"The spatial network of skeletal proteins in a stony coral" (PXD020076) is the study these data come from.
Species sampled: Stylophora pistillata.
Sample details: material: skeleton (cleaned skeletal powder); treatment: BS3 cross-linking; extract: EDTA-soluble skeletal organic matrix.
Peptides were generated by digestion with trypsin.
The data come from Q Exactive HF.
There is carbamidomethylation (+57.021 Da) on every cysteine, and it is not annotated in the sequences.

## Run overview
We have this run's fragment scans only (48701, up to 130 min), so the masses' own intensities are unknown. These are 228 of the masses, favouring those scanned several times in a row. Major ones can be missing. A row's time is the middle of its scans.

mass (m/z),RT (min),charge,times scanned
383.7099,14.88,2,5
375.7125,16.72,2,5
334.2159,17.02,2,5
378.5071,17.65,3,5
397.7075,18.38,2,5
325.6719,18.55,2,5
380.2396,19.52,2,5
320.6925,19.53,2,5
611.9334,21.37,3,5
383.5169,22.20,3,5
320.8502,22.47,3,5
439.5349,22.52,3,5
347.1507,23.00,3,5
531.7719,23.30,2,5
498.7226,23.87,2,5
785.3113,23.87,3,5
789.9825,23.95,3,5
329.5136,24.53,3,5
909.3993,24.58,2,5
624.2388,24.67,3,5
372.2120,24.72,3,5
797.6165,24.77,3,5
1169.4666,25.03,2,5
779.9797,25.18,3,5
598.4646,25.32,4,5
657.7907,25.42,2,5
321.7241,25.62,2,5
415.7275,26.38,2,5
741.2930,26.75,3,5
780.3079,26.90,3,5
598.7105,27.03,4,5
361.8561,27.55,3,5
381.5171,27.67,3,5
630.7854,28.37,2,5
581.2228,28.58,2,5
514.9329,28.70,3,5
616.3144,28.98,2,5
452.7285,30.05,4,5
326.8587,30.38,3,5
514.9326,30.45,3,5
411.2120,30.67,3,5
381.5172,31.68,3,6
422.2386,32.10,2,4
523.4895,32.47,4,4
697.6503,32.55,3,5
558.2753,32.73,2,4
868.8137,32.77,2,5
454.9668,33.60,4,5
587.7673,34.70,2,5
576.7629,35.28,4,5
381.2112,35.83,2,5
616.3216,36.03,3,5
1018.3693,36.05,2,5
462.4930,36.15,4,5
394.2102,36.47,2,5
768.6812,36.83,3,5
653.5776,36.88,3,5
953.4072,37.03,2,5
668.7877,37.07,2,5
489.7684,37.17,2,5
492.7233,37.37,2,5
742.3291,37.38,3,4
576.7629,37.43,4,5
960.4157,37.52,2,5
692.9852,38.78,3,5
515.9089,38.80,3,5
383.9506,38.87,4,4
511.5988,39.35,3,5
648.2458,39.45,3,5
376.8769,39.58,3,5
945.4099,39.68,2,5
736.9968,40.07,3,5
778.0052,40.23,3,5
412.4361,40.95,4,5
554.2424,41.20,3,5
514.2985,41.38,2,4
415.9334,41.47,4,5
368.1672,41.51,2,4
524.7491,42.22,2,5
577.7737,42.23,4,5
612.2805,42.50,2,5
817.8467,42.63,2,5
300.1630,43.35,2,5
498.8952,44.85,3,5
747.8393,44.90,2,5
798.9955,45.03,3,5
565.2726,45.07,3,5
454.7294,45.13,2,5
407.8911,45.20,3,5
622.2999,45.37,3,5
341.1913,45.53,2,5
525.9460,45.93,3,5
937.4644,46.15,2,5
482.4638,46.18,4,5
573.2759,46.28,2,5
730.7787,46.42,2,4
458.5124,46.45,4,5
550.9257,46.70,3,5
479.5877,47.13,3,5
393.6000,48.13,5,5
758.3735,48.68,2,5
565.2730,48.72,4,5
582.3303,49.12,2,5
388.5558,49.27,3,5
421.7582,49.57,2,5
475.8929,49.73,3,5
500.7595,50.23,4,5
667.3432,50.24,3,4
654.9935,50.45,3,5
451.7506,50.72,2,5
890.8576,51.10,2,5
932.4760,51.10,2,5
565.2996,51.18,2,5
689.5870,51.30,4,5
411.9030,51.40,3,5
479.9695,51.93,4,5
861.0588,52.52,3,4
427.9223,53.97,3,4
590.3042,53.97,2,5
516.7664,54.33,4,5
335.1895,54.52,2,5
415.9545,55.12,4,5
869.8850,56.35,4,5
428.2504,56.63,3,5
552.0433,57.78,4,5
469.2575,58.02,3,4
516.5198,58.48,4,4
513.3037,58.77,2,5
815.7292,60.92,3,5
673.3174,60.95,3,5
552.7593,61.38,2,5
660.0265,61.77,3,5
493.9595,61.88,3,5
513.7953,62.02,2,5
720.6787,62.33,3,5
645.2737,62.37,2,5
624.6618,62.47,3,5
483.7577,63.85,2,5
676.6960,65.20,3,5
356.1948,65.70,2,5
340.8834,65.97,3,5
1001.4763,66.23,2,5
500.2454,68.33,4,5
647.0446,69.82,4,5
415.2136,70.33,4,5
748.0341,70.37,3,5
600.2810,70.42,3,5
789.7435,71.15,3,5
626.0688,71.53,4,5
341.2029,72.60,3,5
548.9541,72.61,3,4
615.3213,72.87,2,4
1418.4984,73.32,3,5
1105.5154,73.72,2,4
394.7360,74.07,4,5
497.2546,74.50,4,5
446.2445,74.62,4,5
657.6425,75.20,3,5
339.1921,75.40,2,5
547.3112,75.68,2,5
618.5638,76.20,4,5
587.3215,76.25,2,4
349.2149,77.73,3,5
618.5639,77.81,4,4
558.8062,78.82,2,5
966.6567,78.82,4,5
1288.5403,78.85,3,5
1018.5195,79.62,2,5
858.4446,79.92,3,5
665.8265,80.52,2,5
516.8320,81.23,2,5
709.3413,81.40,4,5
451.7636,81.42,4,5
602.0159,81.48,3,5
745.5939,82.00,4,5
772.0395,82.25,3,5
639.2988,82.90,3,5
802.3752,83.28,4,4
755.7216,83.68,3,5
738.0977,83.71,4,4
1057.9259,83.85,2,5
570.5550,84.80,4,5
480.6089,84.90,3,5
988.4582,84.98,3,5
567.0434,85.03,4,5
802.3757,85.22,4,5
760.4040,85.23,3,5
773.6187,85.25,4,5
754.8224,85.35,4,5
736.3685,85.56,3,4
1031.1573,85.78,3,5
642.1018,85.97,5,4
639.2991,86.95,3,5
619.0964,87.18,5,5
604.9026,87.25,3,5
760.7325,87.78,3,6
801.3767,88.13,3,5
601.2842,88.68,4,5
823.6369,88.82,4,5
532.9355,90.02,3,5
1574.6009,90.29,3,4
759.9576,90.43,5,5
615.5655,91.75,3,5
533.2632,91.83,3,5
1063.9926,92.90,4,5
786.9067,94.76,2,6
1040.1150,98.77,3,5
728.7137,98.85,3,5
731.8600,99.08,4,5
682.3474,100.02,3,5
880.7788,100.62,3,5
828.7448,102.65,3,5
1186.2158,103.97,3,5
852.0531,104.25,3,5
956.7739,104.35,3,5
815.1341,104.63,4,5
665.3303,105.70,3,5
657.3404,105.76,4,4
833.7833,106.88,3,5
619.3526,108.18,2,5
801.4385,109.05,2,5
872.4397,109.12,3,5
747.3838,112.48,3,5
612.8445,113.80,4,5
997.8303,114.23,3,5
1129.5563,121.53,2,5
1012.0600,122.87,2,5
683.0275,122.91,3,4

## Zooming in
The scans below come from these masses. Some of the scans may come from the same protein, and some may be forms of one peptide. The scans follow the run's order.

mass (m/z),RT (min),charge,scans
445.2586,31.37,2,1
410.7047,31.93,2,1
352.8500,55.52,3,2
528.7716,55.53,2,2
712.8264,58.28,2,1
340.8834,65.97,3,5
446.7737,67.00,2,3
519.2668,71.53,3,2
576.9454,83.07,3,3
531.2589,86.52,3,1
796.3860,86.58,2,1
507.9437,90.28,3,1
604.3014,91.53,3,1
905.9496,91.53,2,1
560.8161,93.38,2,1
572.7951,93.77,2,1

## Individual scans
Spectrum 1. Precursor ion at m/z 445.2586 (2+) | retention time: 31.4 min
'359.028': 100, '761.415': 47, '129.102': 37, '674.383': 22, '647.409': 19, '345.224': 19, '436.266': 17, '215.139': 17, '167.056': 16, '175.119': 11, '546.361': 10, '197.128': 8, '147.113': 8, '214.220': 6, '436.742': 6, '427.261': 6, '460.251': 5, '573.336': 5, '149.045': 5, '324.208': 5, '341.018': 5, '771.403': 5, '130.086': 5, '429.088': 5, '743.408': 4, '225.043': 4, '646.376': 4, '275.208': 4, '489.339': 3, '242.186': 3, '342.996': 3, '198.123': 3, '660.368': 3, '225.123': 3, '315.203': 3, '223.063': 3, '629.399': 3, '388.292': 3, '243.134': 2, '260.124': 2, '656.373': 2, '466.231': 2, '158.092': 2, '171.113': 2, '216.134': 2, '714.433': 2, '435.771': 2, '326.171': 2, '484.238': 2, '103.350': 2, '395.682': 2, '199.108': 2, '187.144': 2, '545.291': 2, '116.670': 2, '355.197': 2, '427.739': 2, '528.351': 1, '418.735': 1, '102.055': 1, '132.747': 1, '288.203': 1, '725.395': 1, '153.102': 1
Rank 1: KSTLDGIR
Estimated confidence: 0.99
Source protein: Uncharacterized protein (AWC38_SpisGene3547, A0A2B4SRX6)
Ion assignments:
158.09 → y1-NH3
175.12 → y1
198.12 → b2-H2O
199.11 → b2-NH3
216.13 → b2
288.20 → y2
345.22 → y3
436.74 → precursor-NH3^2
460.25 → y4
545.29 → b5
573.34 → y5
656.37 → y6-H2O
674.38 → y6
743.41 → y7-H2O
761.42 → y7

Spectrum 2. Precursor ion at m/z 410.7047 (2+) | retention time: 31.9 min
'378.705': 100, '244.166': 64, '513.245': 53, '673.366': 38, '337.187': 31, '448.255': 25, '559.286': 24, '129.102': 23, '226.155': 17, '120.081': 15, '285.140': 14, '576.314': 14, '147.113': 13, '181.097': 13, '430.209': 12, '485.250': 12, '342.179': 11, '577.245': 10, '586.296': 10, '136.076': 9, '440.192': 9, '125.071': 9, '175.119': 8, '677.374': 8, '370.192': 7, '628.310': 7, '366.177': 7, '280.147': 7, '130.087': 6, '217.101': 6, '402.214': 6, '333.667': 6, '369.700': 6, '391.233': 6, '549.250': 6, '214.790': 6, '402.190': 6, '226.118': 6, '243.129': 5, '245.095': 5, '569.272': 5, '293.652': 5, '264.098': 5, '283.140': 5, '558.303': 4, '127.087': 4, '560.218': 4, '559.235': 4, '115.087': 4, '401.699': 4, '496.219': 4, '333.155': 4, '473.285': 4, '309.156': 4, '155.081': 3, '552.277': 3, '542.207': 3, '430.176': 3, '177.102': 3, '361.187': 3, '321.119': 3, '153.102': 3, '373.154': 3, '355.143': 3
Rank 1: M[Oxidation]PQGFPK
Estimated confidence: 0.99
Source protein: Uncharacterized protein (AWC38_SpisGene3547, A0A2B4SRX6)
Ion assignments:
120.08 → imm F
129.10 → y1-H2O
130.09 → y1-NH3
147.11 → y1
181.10 → b2-CH4SO
217.10 → a2
226.12 → int(PQ)
226.16 → y2-H2O
244.17 → y2
245.10 → b2
280.15 → y5-NH3^2
283.14 → int(PQG)
309.16 → b3-CH4SO
333.16 → int(QGF)
337.19 → y6^2
355.14 → b3-H2O
366.18 → b4-CH4SO
373.15 → b3
378.71 → precursor-CH4SO^2
391.23 → y3
401.70 → precursor-H2O^2
402.19 → precursor-NH3^2
430.18 → b4
430.21 → int(PQGF)
448.26 → y4
513.25 → b5-CH4SO
549.25 → a5
559.24 → b5-H2O
559.29 → y5-NH3
560.22 → b5-NH3
576.31 → y5
577.25 → b5
673.37 → y6

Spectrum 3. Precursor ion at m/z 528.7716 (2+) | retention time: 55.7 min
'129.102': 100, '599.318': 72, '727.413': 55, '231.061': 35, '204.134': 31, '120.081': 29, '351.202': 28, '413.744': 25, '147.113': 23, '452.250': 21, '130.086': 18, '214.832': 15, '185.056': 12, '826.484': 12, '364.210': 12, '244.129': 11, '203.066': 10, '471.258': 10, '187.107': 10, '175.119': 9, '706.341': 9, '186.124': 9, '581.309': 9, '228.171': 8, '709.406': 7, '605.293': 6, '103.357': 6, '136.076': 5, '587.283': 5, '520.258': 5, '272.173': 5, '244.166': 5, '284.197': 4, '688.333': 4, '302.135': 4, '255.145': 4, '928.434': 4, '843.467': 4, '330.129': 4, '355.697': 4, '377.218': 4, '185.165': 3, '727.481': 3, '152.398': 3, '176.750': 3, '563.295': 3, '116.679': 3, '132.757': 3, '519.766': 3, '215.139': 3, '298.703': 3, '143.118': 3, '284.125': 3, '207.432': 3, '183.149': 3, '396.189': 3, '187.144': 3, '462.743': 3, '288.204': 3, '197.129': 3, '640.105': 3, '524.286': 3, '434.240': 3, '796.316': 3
Rank 1: DDVKFTFGK
Estimated confidence: 0.99
Source protein: Uncharacterized protein (AWC38_SpisGene3547, A0A2B4SRX6)
Ion assignments:
120.08 → imm F
129.10 → y1-H2O
130.09 → y1-NH3
147.11 → y1
186.12 → y2-H2O
187.11 → y2-NH3
203.07 → a2
204.13 → y2
228.17 → int(VK)
231.06 → b2
302.14 → a3
330.13 → b3
351.20 → y3
355.70 → y6-NH3^2
364.21 → y6^2
377.22 → int(KFT)
396.19 → int(FTF)
413.74 → y7^2
434.24 → y4-H2O
452.25 → y4
462.74 → y8-NH3^2
471.26 → y8^2
519.77 → precursor-H2O^2
520.26 → precursor-NH3^2
524.29 → int(KFTF)
581.31 → y5-H2O
587.28 → b5-H2O
599.32 → y5
605.29 → b5
688.33 → b6-H2O
706.34 → b6
709.41 → y6-H2O
727.41 → y6
826.48 → y7

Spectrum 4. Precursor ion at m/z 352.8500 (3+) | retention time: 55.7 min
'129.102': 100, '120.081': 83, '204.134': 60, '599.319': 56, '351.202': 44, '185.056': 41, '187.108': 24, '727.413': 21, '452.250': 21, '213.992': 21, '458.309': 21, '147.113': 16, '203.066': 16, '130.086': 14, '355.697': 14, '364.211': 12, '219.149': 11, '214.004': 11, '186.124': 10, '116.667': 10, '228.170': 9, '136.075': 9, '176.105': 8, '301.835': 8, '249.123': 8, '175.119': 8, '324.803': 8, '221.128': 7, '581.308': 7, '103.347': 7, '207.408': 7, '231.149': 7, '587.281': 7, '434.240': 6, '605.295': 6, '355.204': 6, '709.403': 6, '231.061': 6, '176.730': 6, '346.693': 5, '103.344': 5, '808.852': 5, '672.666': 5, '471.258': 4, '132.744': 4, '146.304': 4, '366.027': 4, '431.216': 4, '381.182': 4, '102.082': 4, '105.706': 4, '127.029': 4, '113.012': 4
Same neutral mass as scan 3, at another charge and at about the same time. The peaks in common include that scan's y1, y2, y3, y4, y5, y6, y6^2 and y8^2.
Rank 1: DDVKFTFGK
Estimated confidence: 0.99
Source protein: Uncharacterized protein (AWC38_SpisGene3547, A0A2B4SRX6)
Ion assignments:
120.08 → imm F
129.10 → y1-H2O
130.09 → y1-NH3
147.11 → y1
176.11 → y3^2
186.12 → y2-H2O
187.11 → y2-NH3
203.07 → a2
204.13 → y2
221.13 → int(FT-CO)
228.17 → int(VK)
231.06 → b2
249.12 → int(FT)
351.20 → y3
355.20 → y6-H2O^2
355.70 → y6-NH3^2
364.21 → y6^2
434.24 → y4-H2O
452.25 → y4
471.26 → y8^2
581.31 → y5-H2O
587.28 → b5-H2O
599.32 → y5
605.30 → b5
709.40 → y6-H2O
727.41 → y6

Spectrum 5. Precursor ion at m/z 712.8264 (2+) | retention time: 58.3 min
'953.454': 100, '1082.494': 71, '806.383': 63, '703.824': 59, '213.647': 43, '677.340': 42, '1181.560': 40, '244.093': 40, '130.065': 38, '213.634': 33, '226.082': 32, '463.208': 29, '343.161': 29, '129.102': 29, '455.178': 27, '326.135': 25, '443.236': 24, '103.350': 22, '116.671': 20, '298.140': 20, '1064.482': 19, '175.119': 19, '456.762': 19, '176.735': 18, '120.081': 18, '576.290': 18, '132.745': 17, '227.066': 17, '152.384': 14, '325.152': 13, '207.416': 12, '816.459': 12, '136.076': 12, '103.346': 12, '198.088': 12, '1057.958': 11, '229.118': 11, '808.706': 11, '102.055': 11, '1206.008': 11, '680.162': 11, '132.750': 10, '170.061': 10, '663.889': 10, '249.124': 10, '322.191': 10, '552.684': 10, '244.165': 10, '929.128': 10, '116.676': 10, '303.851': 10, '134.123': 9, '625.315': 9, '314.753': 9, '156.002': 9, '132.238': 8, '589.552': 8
Rank 1: QDVEFETLQCR
Estimated confidence: 0.99
Source protein: Titin (TTN, A0A2B4R9W1)
Ion assignments:
102.06 → imm E
120.08 → imm F
175.12 → y1
226.08 → b2-H2O
227.07 → b2-NH3
229.12 → int(VE)
244.09 → b2
325.15 → b3-H2O
326.14 → b3-NH3
343.16 → b3
455.18 → b4-NH3
463.21 → y3
576.29 → y4
677.34 → y5
703.82 → precursor-H2O^2
806.38 → y6
953.45 → y7
1064.48 → y8-H2O
1082.49 → y8
1181.56 → y9

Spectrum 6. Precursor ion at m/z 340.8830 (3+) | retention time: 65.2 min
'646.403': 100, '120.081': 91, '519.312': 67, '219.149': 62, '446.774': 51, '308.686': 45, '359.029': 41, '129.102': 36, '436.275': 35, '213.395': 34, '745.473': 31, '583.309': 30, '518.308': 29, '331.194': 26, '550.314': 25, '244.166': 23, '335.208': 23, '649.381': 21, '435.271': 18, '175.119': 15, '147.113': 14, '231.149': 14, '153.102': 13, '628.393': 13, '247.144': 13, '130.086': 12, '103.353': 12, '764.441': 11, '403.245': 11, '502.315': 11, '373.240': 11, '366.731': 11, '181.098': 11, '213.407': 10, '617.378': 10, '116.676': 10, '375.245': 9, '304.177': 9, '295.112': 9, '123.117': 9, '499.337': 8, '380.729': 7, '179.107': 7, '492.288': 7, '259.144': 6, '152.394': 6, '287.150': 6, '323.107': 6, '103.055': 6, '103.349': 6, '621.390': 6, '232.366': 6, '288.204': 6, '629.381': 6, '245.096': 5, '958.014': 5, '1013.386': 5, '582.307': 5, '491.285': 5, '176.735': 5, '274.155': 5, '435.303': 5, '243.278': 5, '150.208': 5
Rank 1: KFVFRVPK
Estimated confidence: 0.99
Source protein: Uncharacterized protein (AWC38_SpisGene3547, A0A2B4SRX6)
Ion assignments:
120.08 → imm F
129.10 → y1-H2O
130.09 → y1-NH3
147.11 → y1
244.17 → y2
259.14 → b2-NH3
331.19 → b5-NH3^2
335.21 → precursor-NH3^3
373.24 → y6^2
380.73 → b6-NH3^2
403.25 → int(VFR)
446.77 → y7^2
499.34 → y4
502.32 → int(VFRV)
550.31 → int(FVFR)
629.38 → y5-NH3
646.40 → y5
745.47 → y6

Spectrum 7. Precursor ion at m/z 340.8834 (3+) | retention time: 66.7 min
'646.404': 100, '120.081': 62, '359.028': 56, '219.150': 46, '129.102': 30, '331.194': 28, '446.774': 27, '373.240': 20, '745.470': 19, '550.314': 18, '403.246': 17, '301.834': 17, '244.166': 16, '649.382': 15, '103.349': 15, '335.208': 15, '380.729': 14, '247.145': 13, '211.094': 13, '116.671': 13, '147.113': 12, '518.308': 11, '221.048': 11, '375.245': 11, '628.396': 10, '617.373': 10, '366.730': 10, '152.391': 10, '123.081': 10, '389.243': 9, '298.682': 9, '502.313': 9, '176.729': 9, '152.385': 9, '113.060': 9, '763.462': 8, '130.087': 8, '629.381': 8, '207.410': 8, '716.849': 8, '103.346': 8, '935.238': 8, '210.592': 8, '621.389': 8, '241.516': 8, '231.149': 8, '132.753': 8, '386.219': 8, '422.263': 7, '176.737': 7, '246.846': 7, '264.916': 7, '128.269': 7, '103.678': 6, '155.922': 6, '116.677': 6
The same precursor as scan 6. Recurring here: scan 6's y1, y2, y5, y6, y6^2 and y7^2.
Rank 1: KFVFRVPK
Estimated confidence: 0.98
Source protein: Uncharacterized protein (AWC38_SpisGene3547, A0A2B4SRX6)
Ion assignments:
120.08 → imm F
129.10 → y1-H2O
130.09 → y1-NH3
147.11 → y1
219.15 → int(FV-CO)
244.17 → y2
247.15 → int(FV)
331.19 → b5-NH3^2
335.21 → precursor-NH3^3
373.24 → y6^2
375.25 → b3
380.73 → b6-NH3^2
389.24 → b6^2
403.25 → int(VFR)
446.77 → y7^2
502.31 → int(VFRV)
550.31 → int(FVFR)
629.38 → y5-NH3
646.40 → y5
745.47 → y6

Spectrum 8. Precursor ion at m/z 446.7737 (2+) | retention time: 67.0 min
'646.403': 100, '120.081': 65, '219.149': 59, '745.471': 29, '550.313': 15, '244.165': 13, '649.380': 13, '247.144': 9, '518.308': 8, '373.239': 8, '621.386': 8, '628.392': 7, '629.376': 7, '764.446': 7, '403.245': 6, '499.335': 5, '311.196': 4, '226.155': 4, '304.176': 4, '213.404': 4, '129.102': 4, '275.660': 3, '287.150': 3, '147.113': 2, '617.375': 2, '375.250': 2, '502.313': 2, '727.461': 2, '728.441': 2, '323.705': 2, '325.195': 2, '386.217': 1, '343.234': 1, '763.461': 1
Relative to scan 6, the neutral mass is about 128.09 Da lighter. Shared peaks include scan 6's y1, y2, y4, y5, y6 and y6^2.
Rank 1: FVFRVPK
Estimated confidence: 0.99
Source protein: Uncharacterized protein (AWC38_SpisGene3547, A0A2B4SRX6)
Ion assignments:
120.08 → imm F
129.10 → y1-H2O
147.11 → y1
219.15 → a2
226.16 → y2-H2O
244.17 → y2
247.14 → b2
275.66 → b4^2
304.18 → int(FR)
323.71 → y5^2
325.20 → b5^2
343.23 → y3
373.24 → y6^2
403.25 → int(VFR)
499.34 → y4
502.31 → int(VFRV)
550.31 → b4
621.39 → a5
629.38 → y5-NH3
646.40 → y5
649.38 → b5
728.44 → y6-NH3
745.47 → y6

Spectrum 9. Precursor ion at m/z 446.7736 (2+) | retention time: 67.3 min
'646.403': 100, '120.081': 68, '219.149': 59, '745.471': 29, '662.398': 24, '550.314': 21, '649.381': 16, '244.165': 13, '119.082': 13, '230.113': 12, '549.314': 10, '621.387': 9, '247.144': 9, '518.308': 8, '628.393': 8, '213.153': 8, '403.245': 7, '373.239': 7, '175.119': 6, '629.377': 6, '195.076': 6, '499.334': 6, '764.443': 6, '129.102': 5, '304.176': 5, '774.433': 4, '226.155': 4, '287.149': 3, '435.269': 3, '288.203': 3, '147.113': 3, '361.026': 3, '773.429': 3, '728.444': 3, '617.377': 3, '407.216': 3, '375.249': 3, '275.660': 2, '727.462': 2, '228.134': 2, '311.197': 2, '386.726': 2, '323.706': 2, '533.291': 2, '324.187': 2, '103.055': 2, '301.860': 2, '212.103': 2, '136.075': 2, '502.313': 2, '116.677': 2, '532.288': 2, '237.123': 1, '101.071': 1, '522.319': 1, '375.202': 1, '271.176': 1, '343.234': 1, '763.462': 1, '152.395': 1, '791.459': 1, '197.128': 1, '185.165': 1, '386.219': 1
The same precursor as scan 8 and at about the same time. The peaks in common include that scan's y1, y2, y3, y4, y5, y5^2, y6 and y6^2.
Rank 1: FVFRVPK
Estimated confidence: 0.99
Source protein: Uncharacterized protein (AWC38_SpisGene3547, A0A2B4SRX6)
Ion assignments:
120.08 → imm F
129.10 → y1-H2O
147.11 → y1
197.13 → int(VP)
219.15 → a2
226.16 → y2-H2O
244.17 → y2
247.14 → b2
275.66 → b4^2
304.18 → int(FR)
323.71 → y5^2
343.23 → y3
373.24 → y6^2
403.25 → int(VFR)
499.33 → y4
502.31 → int(VFRV)
522.32 → a4
533.29 → b4-NH3
550.31 → b4
621.39 → a5
629.38 → y5-NH3
646.40 → y5
649.38 → b5
728.44 → y6-NH3
745.47 → y6

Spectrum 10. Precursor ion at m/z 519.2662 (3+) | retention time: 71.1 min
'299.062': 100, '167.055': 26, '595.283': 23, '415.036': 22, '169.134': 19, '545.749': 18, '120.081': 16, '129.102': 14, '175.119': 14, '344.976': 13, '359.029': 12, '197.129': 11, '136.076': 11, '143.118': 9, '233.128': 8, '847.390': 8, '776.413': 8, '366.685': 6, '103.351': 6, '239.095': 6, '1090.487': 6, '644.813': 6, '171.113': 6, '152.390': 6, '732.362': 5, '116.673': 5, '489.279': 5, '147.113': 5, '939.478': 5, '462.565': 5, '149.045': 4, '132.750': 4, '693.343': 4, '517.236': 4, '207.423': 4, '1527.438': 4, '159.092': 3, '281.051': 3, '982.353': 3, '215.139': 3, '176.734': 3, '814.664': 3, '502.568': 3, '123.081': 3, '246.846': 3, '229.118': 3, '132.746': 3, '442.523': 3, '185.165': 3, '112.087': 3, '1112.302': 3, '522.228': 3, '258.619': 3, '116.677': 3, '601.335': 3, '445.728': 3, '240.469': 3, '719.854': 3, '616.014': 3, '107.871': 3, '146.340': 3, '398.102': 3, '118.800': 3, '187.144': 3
Rank 1: GLPVVGWN[Deamidated]AGDKGER
Estimated confidence: 0.99
Source protein: Mucin-4 (MUC4, A0A2B4STC4)
Ion assignments:
112.09 → imm R-NH3
143.12 → a2
159.09 → imm W
171.11 → b2
175.12 → y1
366.69 → y7^2
462.57 → y13^3
489.28 → y4
517.24 → y9^2
545.75 → y10^2
595.28 → y11^2
644.81 → y12^2
693.34 → y13^2
732.36 → y7
847.39 → y8
1090.49 → y10

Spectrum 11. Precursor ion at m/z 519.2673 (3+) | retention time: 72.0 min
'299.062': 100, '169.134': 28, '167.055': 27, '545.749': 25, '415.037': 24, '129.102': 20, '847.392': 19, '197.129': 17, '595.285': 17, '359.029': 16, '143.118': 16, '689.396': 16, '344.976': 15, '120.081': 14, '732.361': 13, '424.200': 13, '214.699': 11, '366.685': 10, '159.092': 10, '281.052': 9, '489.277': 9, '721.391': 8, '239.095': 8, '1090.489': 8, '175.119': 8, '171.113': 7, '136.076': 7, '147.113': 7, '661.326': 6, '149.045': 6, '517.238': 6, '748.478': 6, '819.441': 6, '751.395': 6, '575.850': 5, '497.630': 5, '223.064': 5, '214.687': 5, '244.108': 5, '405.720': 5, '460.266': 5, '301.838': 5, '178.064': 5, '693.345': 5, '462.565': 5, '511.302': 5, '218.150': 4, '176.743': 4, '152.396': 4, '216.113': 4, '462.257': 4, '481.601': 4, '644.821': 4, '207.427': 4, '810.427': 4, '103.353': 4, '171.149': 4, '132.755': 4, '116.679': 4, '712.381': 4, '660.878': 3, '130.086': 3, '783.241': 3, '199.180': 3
The same precursor as scan 10. Recurring here: scan 10's y8, y9^2, y10, y10^2, y11^2, y12^2, y13^2 and y13^3.
Rank 1: GLPVVGWN[Deamidated]AGDKGER
Estimated confidence: 0.99
Source protein: Mucin-4 (MUC4, A0A2B4STC4)
Ion assignments:
143.12 → a2
159.09 → imm W
171.11 → b2
175.12 → y1
366.69 → y7^2
424.20 → y8^2
462.57 → y13^3
489.28 → y4
517.24 → y9^2
545.75 → y10^2
595.29 → y11^2
644.82 → y12^2
661.33 → y6
693.35 → y13^2
732.36 → y7
847.39 → y8
1090.49 → y10

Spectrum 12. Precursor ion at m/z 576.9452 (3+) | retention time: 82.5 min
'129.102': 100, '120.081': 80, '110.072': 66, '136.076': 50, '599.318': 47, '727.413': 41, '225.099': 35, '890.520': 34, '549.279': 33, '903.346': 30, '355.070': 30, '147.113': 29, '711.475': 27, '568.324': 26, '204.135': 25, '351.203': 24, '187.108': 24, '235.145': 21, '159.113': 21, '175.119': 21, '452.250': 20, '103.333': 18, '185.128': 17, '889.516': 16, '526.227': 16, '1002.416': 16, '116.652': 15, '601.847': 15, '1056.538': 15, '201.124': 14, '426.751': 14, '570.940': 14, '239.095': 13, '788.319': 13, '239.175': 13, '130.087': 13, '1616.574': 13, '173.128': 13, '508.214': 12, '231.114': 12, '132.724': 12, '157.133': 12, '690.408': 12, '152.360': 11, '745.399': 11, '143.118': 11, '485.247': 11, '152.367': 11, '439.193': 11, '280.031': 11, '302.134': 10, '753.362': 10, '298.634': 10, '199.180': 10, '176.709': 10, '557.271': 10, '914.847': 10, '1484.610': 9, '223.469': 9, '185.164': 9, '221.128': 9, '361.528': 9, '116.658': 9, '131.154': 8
Relative to scan 3, this peptide measures about 672.29 Da heavier. Recurring here: that scan's y1, y2, y3, y4, y5 and y6. Shifted by that mass: that scan's b2 to 903.35 (b8 here), b3 to 1002.42 (b9 here).
Rank 1: HSVDSFDDVKFTFGK
Estimated confidence: 0.99
Source protein: Uncharacterized protein (AWC38_SpisGene3547, A0A2B4SRX6)
Ion assignments:
110.07 → imm H
120.08 → imm F
129.10 → y1-H2O
130.09 → y1-NH3
147.11 → y1
187.11 → y2-NH3
204.14 → y2
225.10 → b2
302.13 → int(SVD)
351.20 → y3
439.19 → b4
452.25 → y4
508.21 → b5-H2O
526.23 → b5
570.94 → precursor-H2O^3
599.32 → y5
727.41 → y6
788.32 → b7
903.35 → b8
1002.42 → b9
1056.54 → y9

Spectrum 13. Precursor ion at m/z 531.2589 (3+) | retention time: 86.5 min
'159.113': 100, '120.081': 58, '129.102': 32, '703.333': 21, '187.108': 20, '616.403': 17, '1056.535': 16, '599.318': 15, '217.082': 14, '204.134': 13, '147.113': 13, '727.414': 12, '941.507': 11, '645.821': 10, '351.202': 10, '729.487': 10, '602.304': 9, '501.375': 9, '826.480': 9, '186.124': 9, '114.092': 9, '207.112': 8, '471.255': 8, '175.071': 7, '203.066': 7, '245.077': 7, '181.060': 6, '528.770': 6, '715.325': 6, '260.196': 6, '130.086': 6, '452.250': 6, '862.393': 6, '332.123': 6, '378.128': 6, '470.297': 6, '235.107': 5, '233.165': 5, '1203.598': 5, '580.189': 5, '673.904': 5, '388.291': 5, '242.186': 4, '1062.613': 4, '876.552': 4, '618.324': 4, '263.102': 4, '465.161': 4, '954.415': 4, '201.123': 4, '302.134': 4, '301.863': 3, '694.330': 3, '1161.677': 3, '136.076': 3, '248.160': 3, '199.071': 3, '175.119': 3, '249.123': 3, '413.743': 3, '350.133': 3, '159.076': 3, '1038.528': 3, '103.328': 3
Compared with scan 12, the neutral mass is about 137.06 Da lighter. The peaks in common include that scan's y1, y2, y3, y4, y5, y6 and y9. Shifted by that mass: scan 12's b4 to 302.13 (b3 here).
Rank 1: SVDSFDDVKFTFGK
Estimated confidence: 0.99
Source protein: Uncharacterized protein (AWC38_SpisGene3547, A0A2B4SRX6)
Ion assignments:
120.08 → imm F
129.10 → y1-H2O
130.09 → y1-NH3
147.11 → y1
159.11 → a2
175.07 → int(DS-CO)
186.12 → y2-H2O
187.11 → b2
203.07 → int(DS)
204.13 → y2
207.11 → int(SF-CO)
235.11 → int(SF)
249.12 → int(FT)
263.10 → int(FD)
302.13 → b3
332.12 → int(DSF-H2O)
350.13 → int(DSF)
351.20 → y3
378.13 → int(FDD)
413.74 → y7^2
452.25 → y4
465.16 → int(DSFD)
471.26 → y8^2
528.77 → y9^2
599.32 → y5
602.30 → y10^2
645.82 → y11^2
694.33 → y12-H2O^2
703.33 → y12^2
727.41 → y6
826.48 → y7
941.51 → y8
1038.53 → y9-H2O
1056.54 → y9
1203.60 → y10

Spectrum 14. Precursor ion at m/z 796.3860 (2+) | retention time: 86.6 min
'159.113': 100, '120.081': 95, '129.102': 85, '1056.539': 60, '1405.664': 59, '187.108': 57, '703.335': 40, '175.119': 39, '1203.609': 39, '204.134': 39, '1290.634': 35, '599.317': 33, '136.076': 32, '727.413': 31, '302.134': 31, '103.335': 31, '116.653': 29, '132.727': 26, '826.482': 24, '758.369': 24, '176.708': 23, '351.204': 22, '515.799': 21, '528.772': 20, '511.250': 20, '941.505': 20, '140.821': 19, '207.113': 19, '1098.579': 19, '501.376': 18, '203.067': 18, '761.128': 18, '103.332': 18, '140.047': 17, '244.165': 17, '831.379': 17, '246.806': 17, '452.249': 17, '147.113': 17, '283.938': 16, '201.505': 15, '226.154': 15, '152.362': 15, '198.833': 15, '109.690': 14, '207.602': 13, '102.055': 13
The same neutral mass as scan 13, at another charge and at about the same time. Recurring here: scan 13's y5, y6, y7, y8, y9, y9^2, y10 and y12^2.
Rank 1: SVDSFDDVKFTFGK
Estimated confidence: 0.99
Source protein: Uncharacterized protein (AWC38_SpisGene3547, A0A2B4SRX6)
Ion assignments:
120.08 → imm F
129.10 → y1-H2O
147.11 → y1
159.11 → a2
187.11 → b2
203.07 → int(DS)
204.13 → y2
302.13 → b3
351.20 → y3
452.25 → y4
528.77 → y9^2
599.32 → y5
703.34 → y12^2
727.41 → y6
826.48 → y7
941.51 → y8
1056.54 → y9
1203.61 → y10
1290.63 → y11
1405.66 → y12

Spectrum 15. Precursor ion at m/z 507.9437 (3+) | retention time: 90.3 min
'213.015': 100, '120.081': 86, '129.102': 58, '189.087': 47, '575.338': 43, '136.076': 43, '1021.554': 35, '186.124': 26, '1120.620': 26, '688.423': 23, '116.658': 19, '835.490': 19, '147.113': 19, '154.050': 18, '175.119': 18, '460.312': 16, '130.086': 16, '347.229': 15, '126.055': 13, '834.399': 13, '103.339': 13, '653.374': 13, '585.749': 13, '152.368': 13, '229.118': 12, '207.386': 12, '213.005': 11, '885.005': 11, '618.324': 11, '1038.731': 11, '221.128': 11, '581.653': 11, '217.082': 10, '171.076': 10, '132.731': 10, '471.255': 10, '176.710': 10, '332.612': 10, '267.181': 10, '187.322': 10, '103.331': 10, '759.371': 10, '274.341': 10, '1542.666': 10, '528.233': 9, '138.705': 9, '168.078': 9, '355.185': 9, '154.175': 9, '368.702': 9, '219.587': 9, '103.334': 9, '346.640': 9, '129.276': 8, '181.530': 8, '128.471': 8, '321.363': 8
Rank 1: SEGKVGEFLDLSLK
Estimated confidence: 0.99
Source protein: Uncharacterized protein (AWC38_SpisGene3547, A0A2B4SRX6)
Ion assignments:
120.08 → imm F
129.10 → y1-H2O
130.09 → y1-NH3
147.11 → y1
189.09 → a2
217.08 → b2
347.23 → y3
460.31 → y4
575.34 → y5
653.37 → y12^2
688.42 → y6
834.40 → b8
835.49 → y7
1021.55 → y9
1120.62 → y10

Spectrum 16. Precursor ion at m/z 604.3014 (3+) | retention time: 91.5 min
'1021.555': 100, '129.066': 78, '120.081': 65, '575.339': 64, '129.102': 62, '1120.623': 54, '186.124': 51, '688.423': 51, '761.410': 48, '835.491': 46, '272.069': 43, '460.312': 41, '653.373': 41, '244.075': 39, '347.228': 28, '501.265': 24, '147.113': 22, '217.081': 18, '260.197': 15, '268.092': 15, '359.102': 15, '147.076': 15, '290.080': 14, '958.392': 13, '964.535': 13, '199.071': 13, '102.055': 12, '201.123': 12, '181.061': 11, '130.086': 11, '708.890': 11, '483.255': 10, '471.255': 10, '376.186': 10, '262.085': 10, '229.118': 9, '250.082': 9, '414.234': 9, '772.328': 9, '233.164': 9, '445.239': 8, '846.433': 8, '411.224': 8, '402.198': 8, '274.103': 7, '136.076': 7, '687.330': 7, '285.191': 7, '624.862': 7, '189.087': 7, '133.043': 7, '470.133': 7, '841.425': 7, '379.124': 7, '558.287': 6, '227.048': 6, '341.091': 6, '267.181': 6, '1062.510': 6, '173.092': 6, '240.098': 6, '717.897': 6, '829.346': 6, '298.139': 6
Compared with scan 15, this peptide measures about 289.07 Da heavier. Recurring here: that scan's y3, y4, y5, y6, y7, y9, y10 and y12^2.
Rank 1: ECSEGKVGEFLDLSLK
Estimated confidence: 0.99
Source protein: Uncharacterized protein (AWC38_SpisGene3547, A0A2B4SRX6)
Ion assignments:
102.06 → a1
120.08 → imm F
129.10 → y1-H2O
130.09 → y1-NH3
133.04 → imm C(cam)
147.11 → y1
186.12 → int(GK)
189.09 → int(SE-CO)
199.07 → int(SE-H2O)
201.12 → int(LS)
217.08 → int(SE)
229.12 → int(LD)
260.20 → y2
262.09 → a2
272.07 → b2-H2O
274.10 → int(SEG)
285.19 → int(GKV)
290.08 → b2
347.23 → y3
359.10 → b3-H2O
376.19 → int(FLD)
402.20 → int(SEGK)
414.23 → int(EGKV)
460.31 → y4
575.34 → y5
624.86 → y11^2
653.37 → y12^2
688.42 → y6
708.89 → y13-H2O^2
717.90 → y13^2
761.41 → y14^2
772.33 → b7-H2O
829.35 → b8-H2O
835.49 → y7
841.43 → y15^2
958.39 → b9-H2O
964.54 → y8
1021.56 → y9
1120.62 → y10

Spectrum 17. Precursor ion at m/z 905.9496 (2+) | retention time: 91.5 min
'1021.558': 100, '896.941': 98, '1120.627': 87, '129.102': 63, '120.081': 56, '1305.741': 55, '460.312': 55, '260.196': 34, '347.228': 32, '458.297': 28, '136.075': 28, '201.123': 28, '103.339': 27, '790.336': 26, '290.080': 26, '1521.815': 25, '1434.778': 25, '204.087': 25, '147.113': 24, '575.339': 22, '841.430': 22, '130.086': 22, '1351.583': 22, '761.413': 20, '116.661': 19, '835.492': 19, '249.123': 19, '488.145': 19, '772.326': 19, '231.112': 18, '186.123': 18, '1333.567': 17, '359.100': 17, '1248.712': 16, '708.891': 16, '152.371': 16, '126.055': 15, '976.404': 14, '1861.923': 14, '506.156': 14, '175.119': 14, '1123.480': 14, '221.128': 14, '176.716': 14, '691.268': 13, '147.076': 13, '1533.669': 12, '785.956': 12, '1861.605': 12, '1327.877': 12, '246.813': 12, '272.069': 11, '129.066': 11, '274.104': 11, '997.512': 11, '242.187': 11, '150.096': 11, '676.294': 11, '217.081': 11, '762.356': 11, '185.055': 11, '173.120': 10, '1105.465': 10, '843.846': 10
The same neutral mass as scan 16, in a different charge state and at about the same time. The peaks in common include scan 16's y3, y4, y5, y7, y9, y10, y14^2 and y15^2.
Rank 1: ECSEGKVGEFLDLSLK
Estimated confidence: 0.99
Source protein: Uncharacterized protein (AWC38_SpisGene3547, A0A2B4SRX6)
Ion assignments:
120.08 → imm F
129.10 → y1-H2O
130.09 → y1-NH3
147.11 → y1
186.12 → int(GK)
201.12 → int(LS)
217.08 → int(SE)
242.19 → y2-H2O
260.20 → y2
272.07 → b2-H2O
274.10 → int(SEG)
290.08 → b2
347.23 → y3
359.10 → b3-H2O
460.31 → y4
488.15 → b4-H2O
506.16 → b4
575.34 → y5
676.29 → b12^2
691.27 → b6
708.89 → y13-H2O^2
761.41 → y14^2
772.33 → b7-H2O
790.34 → b7
835.49 → y7
841.43 → y15^2
896.94 → precursor-H2O^2
976.40 → b9
1021.56 → y9
1105.47 → b10-H2O
1120.63 → y10
1123.48 → b10
1248.71 → y11
1305.74 → y12
1333.57 → b12-H2O
1351.58 → b12
1434.78 → y13
1521.82 → y14

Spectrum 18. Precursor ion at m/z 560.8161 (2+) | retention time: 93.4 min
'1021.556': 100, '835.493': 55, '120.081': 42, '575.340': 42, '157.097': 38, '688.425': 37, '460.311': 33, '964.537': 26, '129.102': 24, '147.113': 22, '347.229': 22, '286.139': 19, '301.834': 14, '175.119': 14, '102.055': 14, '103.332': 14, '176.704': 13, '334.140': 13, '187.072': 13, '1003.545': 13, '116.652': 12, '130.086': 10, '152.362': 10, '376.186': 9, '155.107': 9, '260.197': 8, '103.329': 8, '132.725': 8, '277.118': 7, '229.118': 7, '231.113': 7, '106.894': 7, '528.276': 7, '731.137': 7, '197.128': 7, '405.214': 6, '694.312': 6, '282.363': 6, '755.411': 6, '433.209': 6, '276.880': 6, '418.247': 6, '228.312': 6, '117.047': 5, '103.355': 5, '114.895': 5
Relative to scan 15, the neutral mass is about 401.19 Da lighter. The peaks in common include that scan's y1, y3, y4, y5, y6, y7 and y9. Shifted by that mass: scan 15's b8 to 433.21 (b4 here).
Rank 1: VGEFLDLSLK
Estimated confidence: 0.99
Source protein: Uncharacterized protein (AWC38_SpisGene3547, A0A2B4SRX6)
Ion assignments:
102.06 → imm E
120.08 → imm F
129.10 → a2
130.09 → y1-NH3
147.11 → y1
157.10 → b2
187.07 → int(GE)
229.12 → int(LD)
260.20 → y2
277.12 → int(EF)
286.14 → b3
334.14 → int(GEF)
347.23 → y3
376.19 → int(FLD)
405.21 → a4
418.25 → y7^2
433.21 → b4
460.31 → y4
528.28 → b5-H2O
575.34 → y5
688.43 → y6
835.49 → y7
964.54 → y8
1003.55 → y9-H2O
1021.56 → y9

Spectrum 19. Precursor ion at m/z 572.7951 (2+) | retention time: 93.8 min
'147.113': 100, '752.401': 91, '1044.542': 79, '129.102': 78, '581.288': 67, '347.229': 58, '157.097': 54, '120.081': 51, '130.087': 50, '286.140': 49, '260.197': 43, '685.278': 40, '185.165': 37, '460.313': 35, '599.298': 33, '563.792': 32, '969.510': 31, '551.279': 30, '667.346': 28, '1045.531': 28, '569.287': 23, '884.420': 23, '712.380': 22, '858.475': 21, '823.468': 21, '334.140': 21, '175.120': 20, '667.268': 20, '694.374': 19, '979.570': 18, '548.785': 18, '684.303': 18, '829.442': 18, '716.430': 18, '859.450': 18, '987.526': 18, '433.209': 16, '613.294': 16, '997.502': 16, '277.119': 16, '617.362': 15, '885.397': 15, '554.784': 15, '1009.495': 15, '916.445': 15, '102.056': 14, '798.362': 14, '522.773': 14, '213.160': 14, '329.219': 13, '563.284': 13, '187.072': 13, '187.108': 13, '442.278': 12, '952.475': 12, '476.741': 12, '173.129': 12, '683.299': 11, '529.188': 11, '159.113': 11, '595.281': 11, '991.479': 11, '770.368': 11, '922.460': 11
Compared with scan 18, the neutral mass is about 23.96 Da heavier. Recurring here: that scan's b2, b3, b4, y1, y2, y3 and y4. Shifted by that mass: scan 18's y5 to 599.30, y6 to 712.38, y7 to 859.45.
Rank 1: VGEFLDLSLK with an aluminium ion in place of three protons (+23.958 Da); the site is not settled
Estimated confidence: 0.90
Source protein: Uncharacterized protein (AWC38_SpisGene3547, A0A2B4SRX6)
Ion assignments:
102.06 → imm E
120.08 → imm F
129.10 → a2
130.09 → y1-NH3
147.11 → y1
157.10 → b2
187.07 → int(GE)
260.20 → y2
277.12 → int(EF)
286.14 → b3
329.22 → y3-H2O
334.14 → int(GEF)
347.23 → y3
433.21 → b4
460.31 → y4
529.19 → int(EFLD[Cation:Al])
563.79 → precursor-H2O^2
581.29 → y5-H2O
599.30 → y5
667.27 → b6-H2O
685.28 → b6
694.37 → y6-H2O
712.38 → y6
770.37 → a7
798.36 → b7
859.45 → y7
885.40 → b8

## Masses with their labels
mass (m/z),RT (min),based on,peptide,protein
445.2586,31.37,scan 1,KSTLDGIR,Uncharacterized protein (A0A2B4SRX6)
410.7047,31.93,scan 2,M[Oxidation]PQGFPK,Uncharacterized protein (A0A2B4SRX6)
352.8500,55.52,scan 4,DDVKFTFGK,Uncharacterized protein (A0A2B4SRX6)
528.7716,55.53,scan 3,DDVKFTFGK,Uncharacterized protein (A0A2B4SRX6)
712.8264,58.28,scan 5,QDVEFETLQCR,TTN
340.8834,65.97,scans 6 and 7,KFVFRVPK,Uncharacterized protein (A0A2B4SRX6)
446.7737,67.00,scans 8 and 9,FVFRVPK,Uncharacterized protein (A0A2B4SRX6)
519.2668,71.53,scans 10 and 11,GLPVVGWN[Deamidated]AGDKGER,MUC4
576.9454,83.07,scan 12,HSVDSFDDVKFTFGK,Uncharacterized protein (A0A2B4SRX6)
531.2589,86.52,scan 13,SVDSFDDVKFTFGK,Uncharacterized protein (A0A2B4SRX6)
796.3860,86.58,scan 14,SVDSFDDVKFTFGK,Uncharacterized protein (A0A2B4SRX6)
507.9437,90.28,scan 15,SEGKVGEFLDLSLK,Uncharacterized protein (A0A2B4SRX6)
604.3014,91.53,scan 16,ECSEGKVGEFLDLSLK,Uncharacterized protein (A0A2B4SRX6)
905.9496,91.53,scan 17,ECSEGKVGEFLDLSLK,Uncharacterized protein (A0A2B4SRX6)
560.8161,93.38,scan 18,VGEFLDLSLK,Uncharacterized protein (A0A2B4SRX6)
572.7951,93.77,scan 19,"VGEFLDLSLK plus an aluminium ion in place of three protons (+23.958 Da), site not determined",Uncharacterized protein (A0A2B4SRX6)

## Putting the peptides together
- Scans 1, 2, 3, 4, 6, 7, 8, 9, 12, 13, 14, 15, 16, 17, 18 and 19: 10 peptides of Uncharacterized protein (AWC38_SpisGene3547, A0A2B4SRX6). These scans cover residues 163-177, 181-188, 252-267, 337-343 and 352-359 of its 407 residues.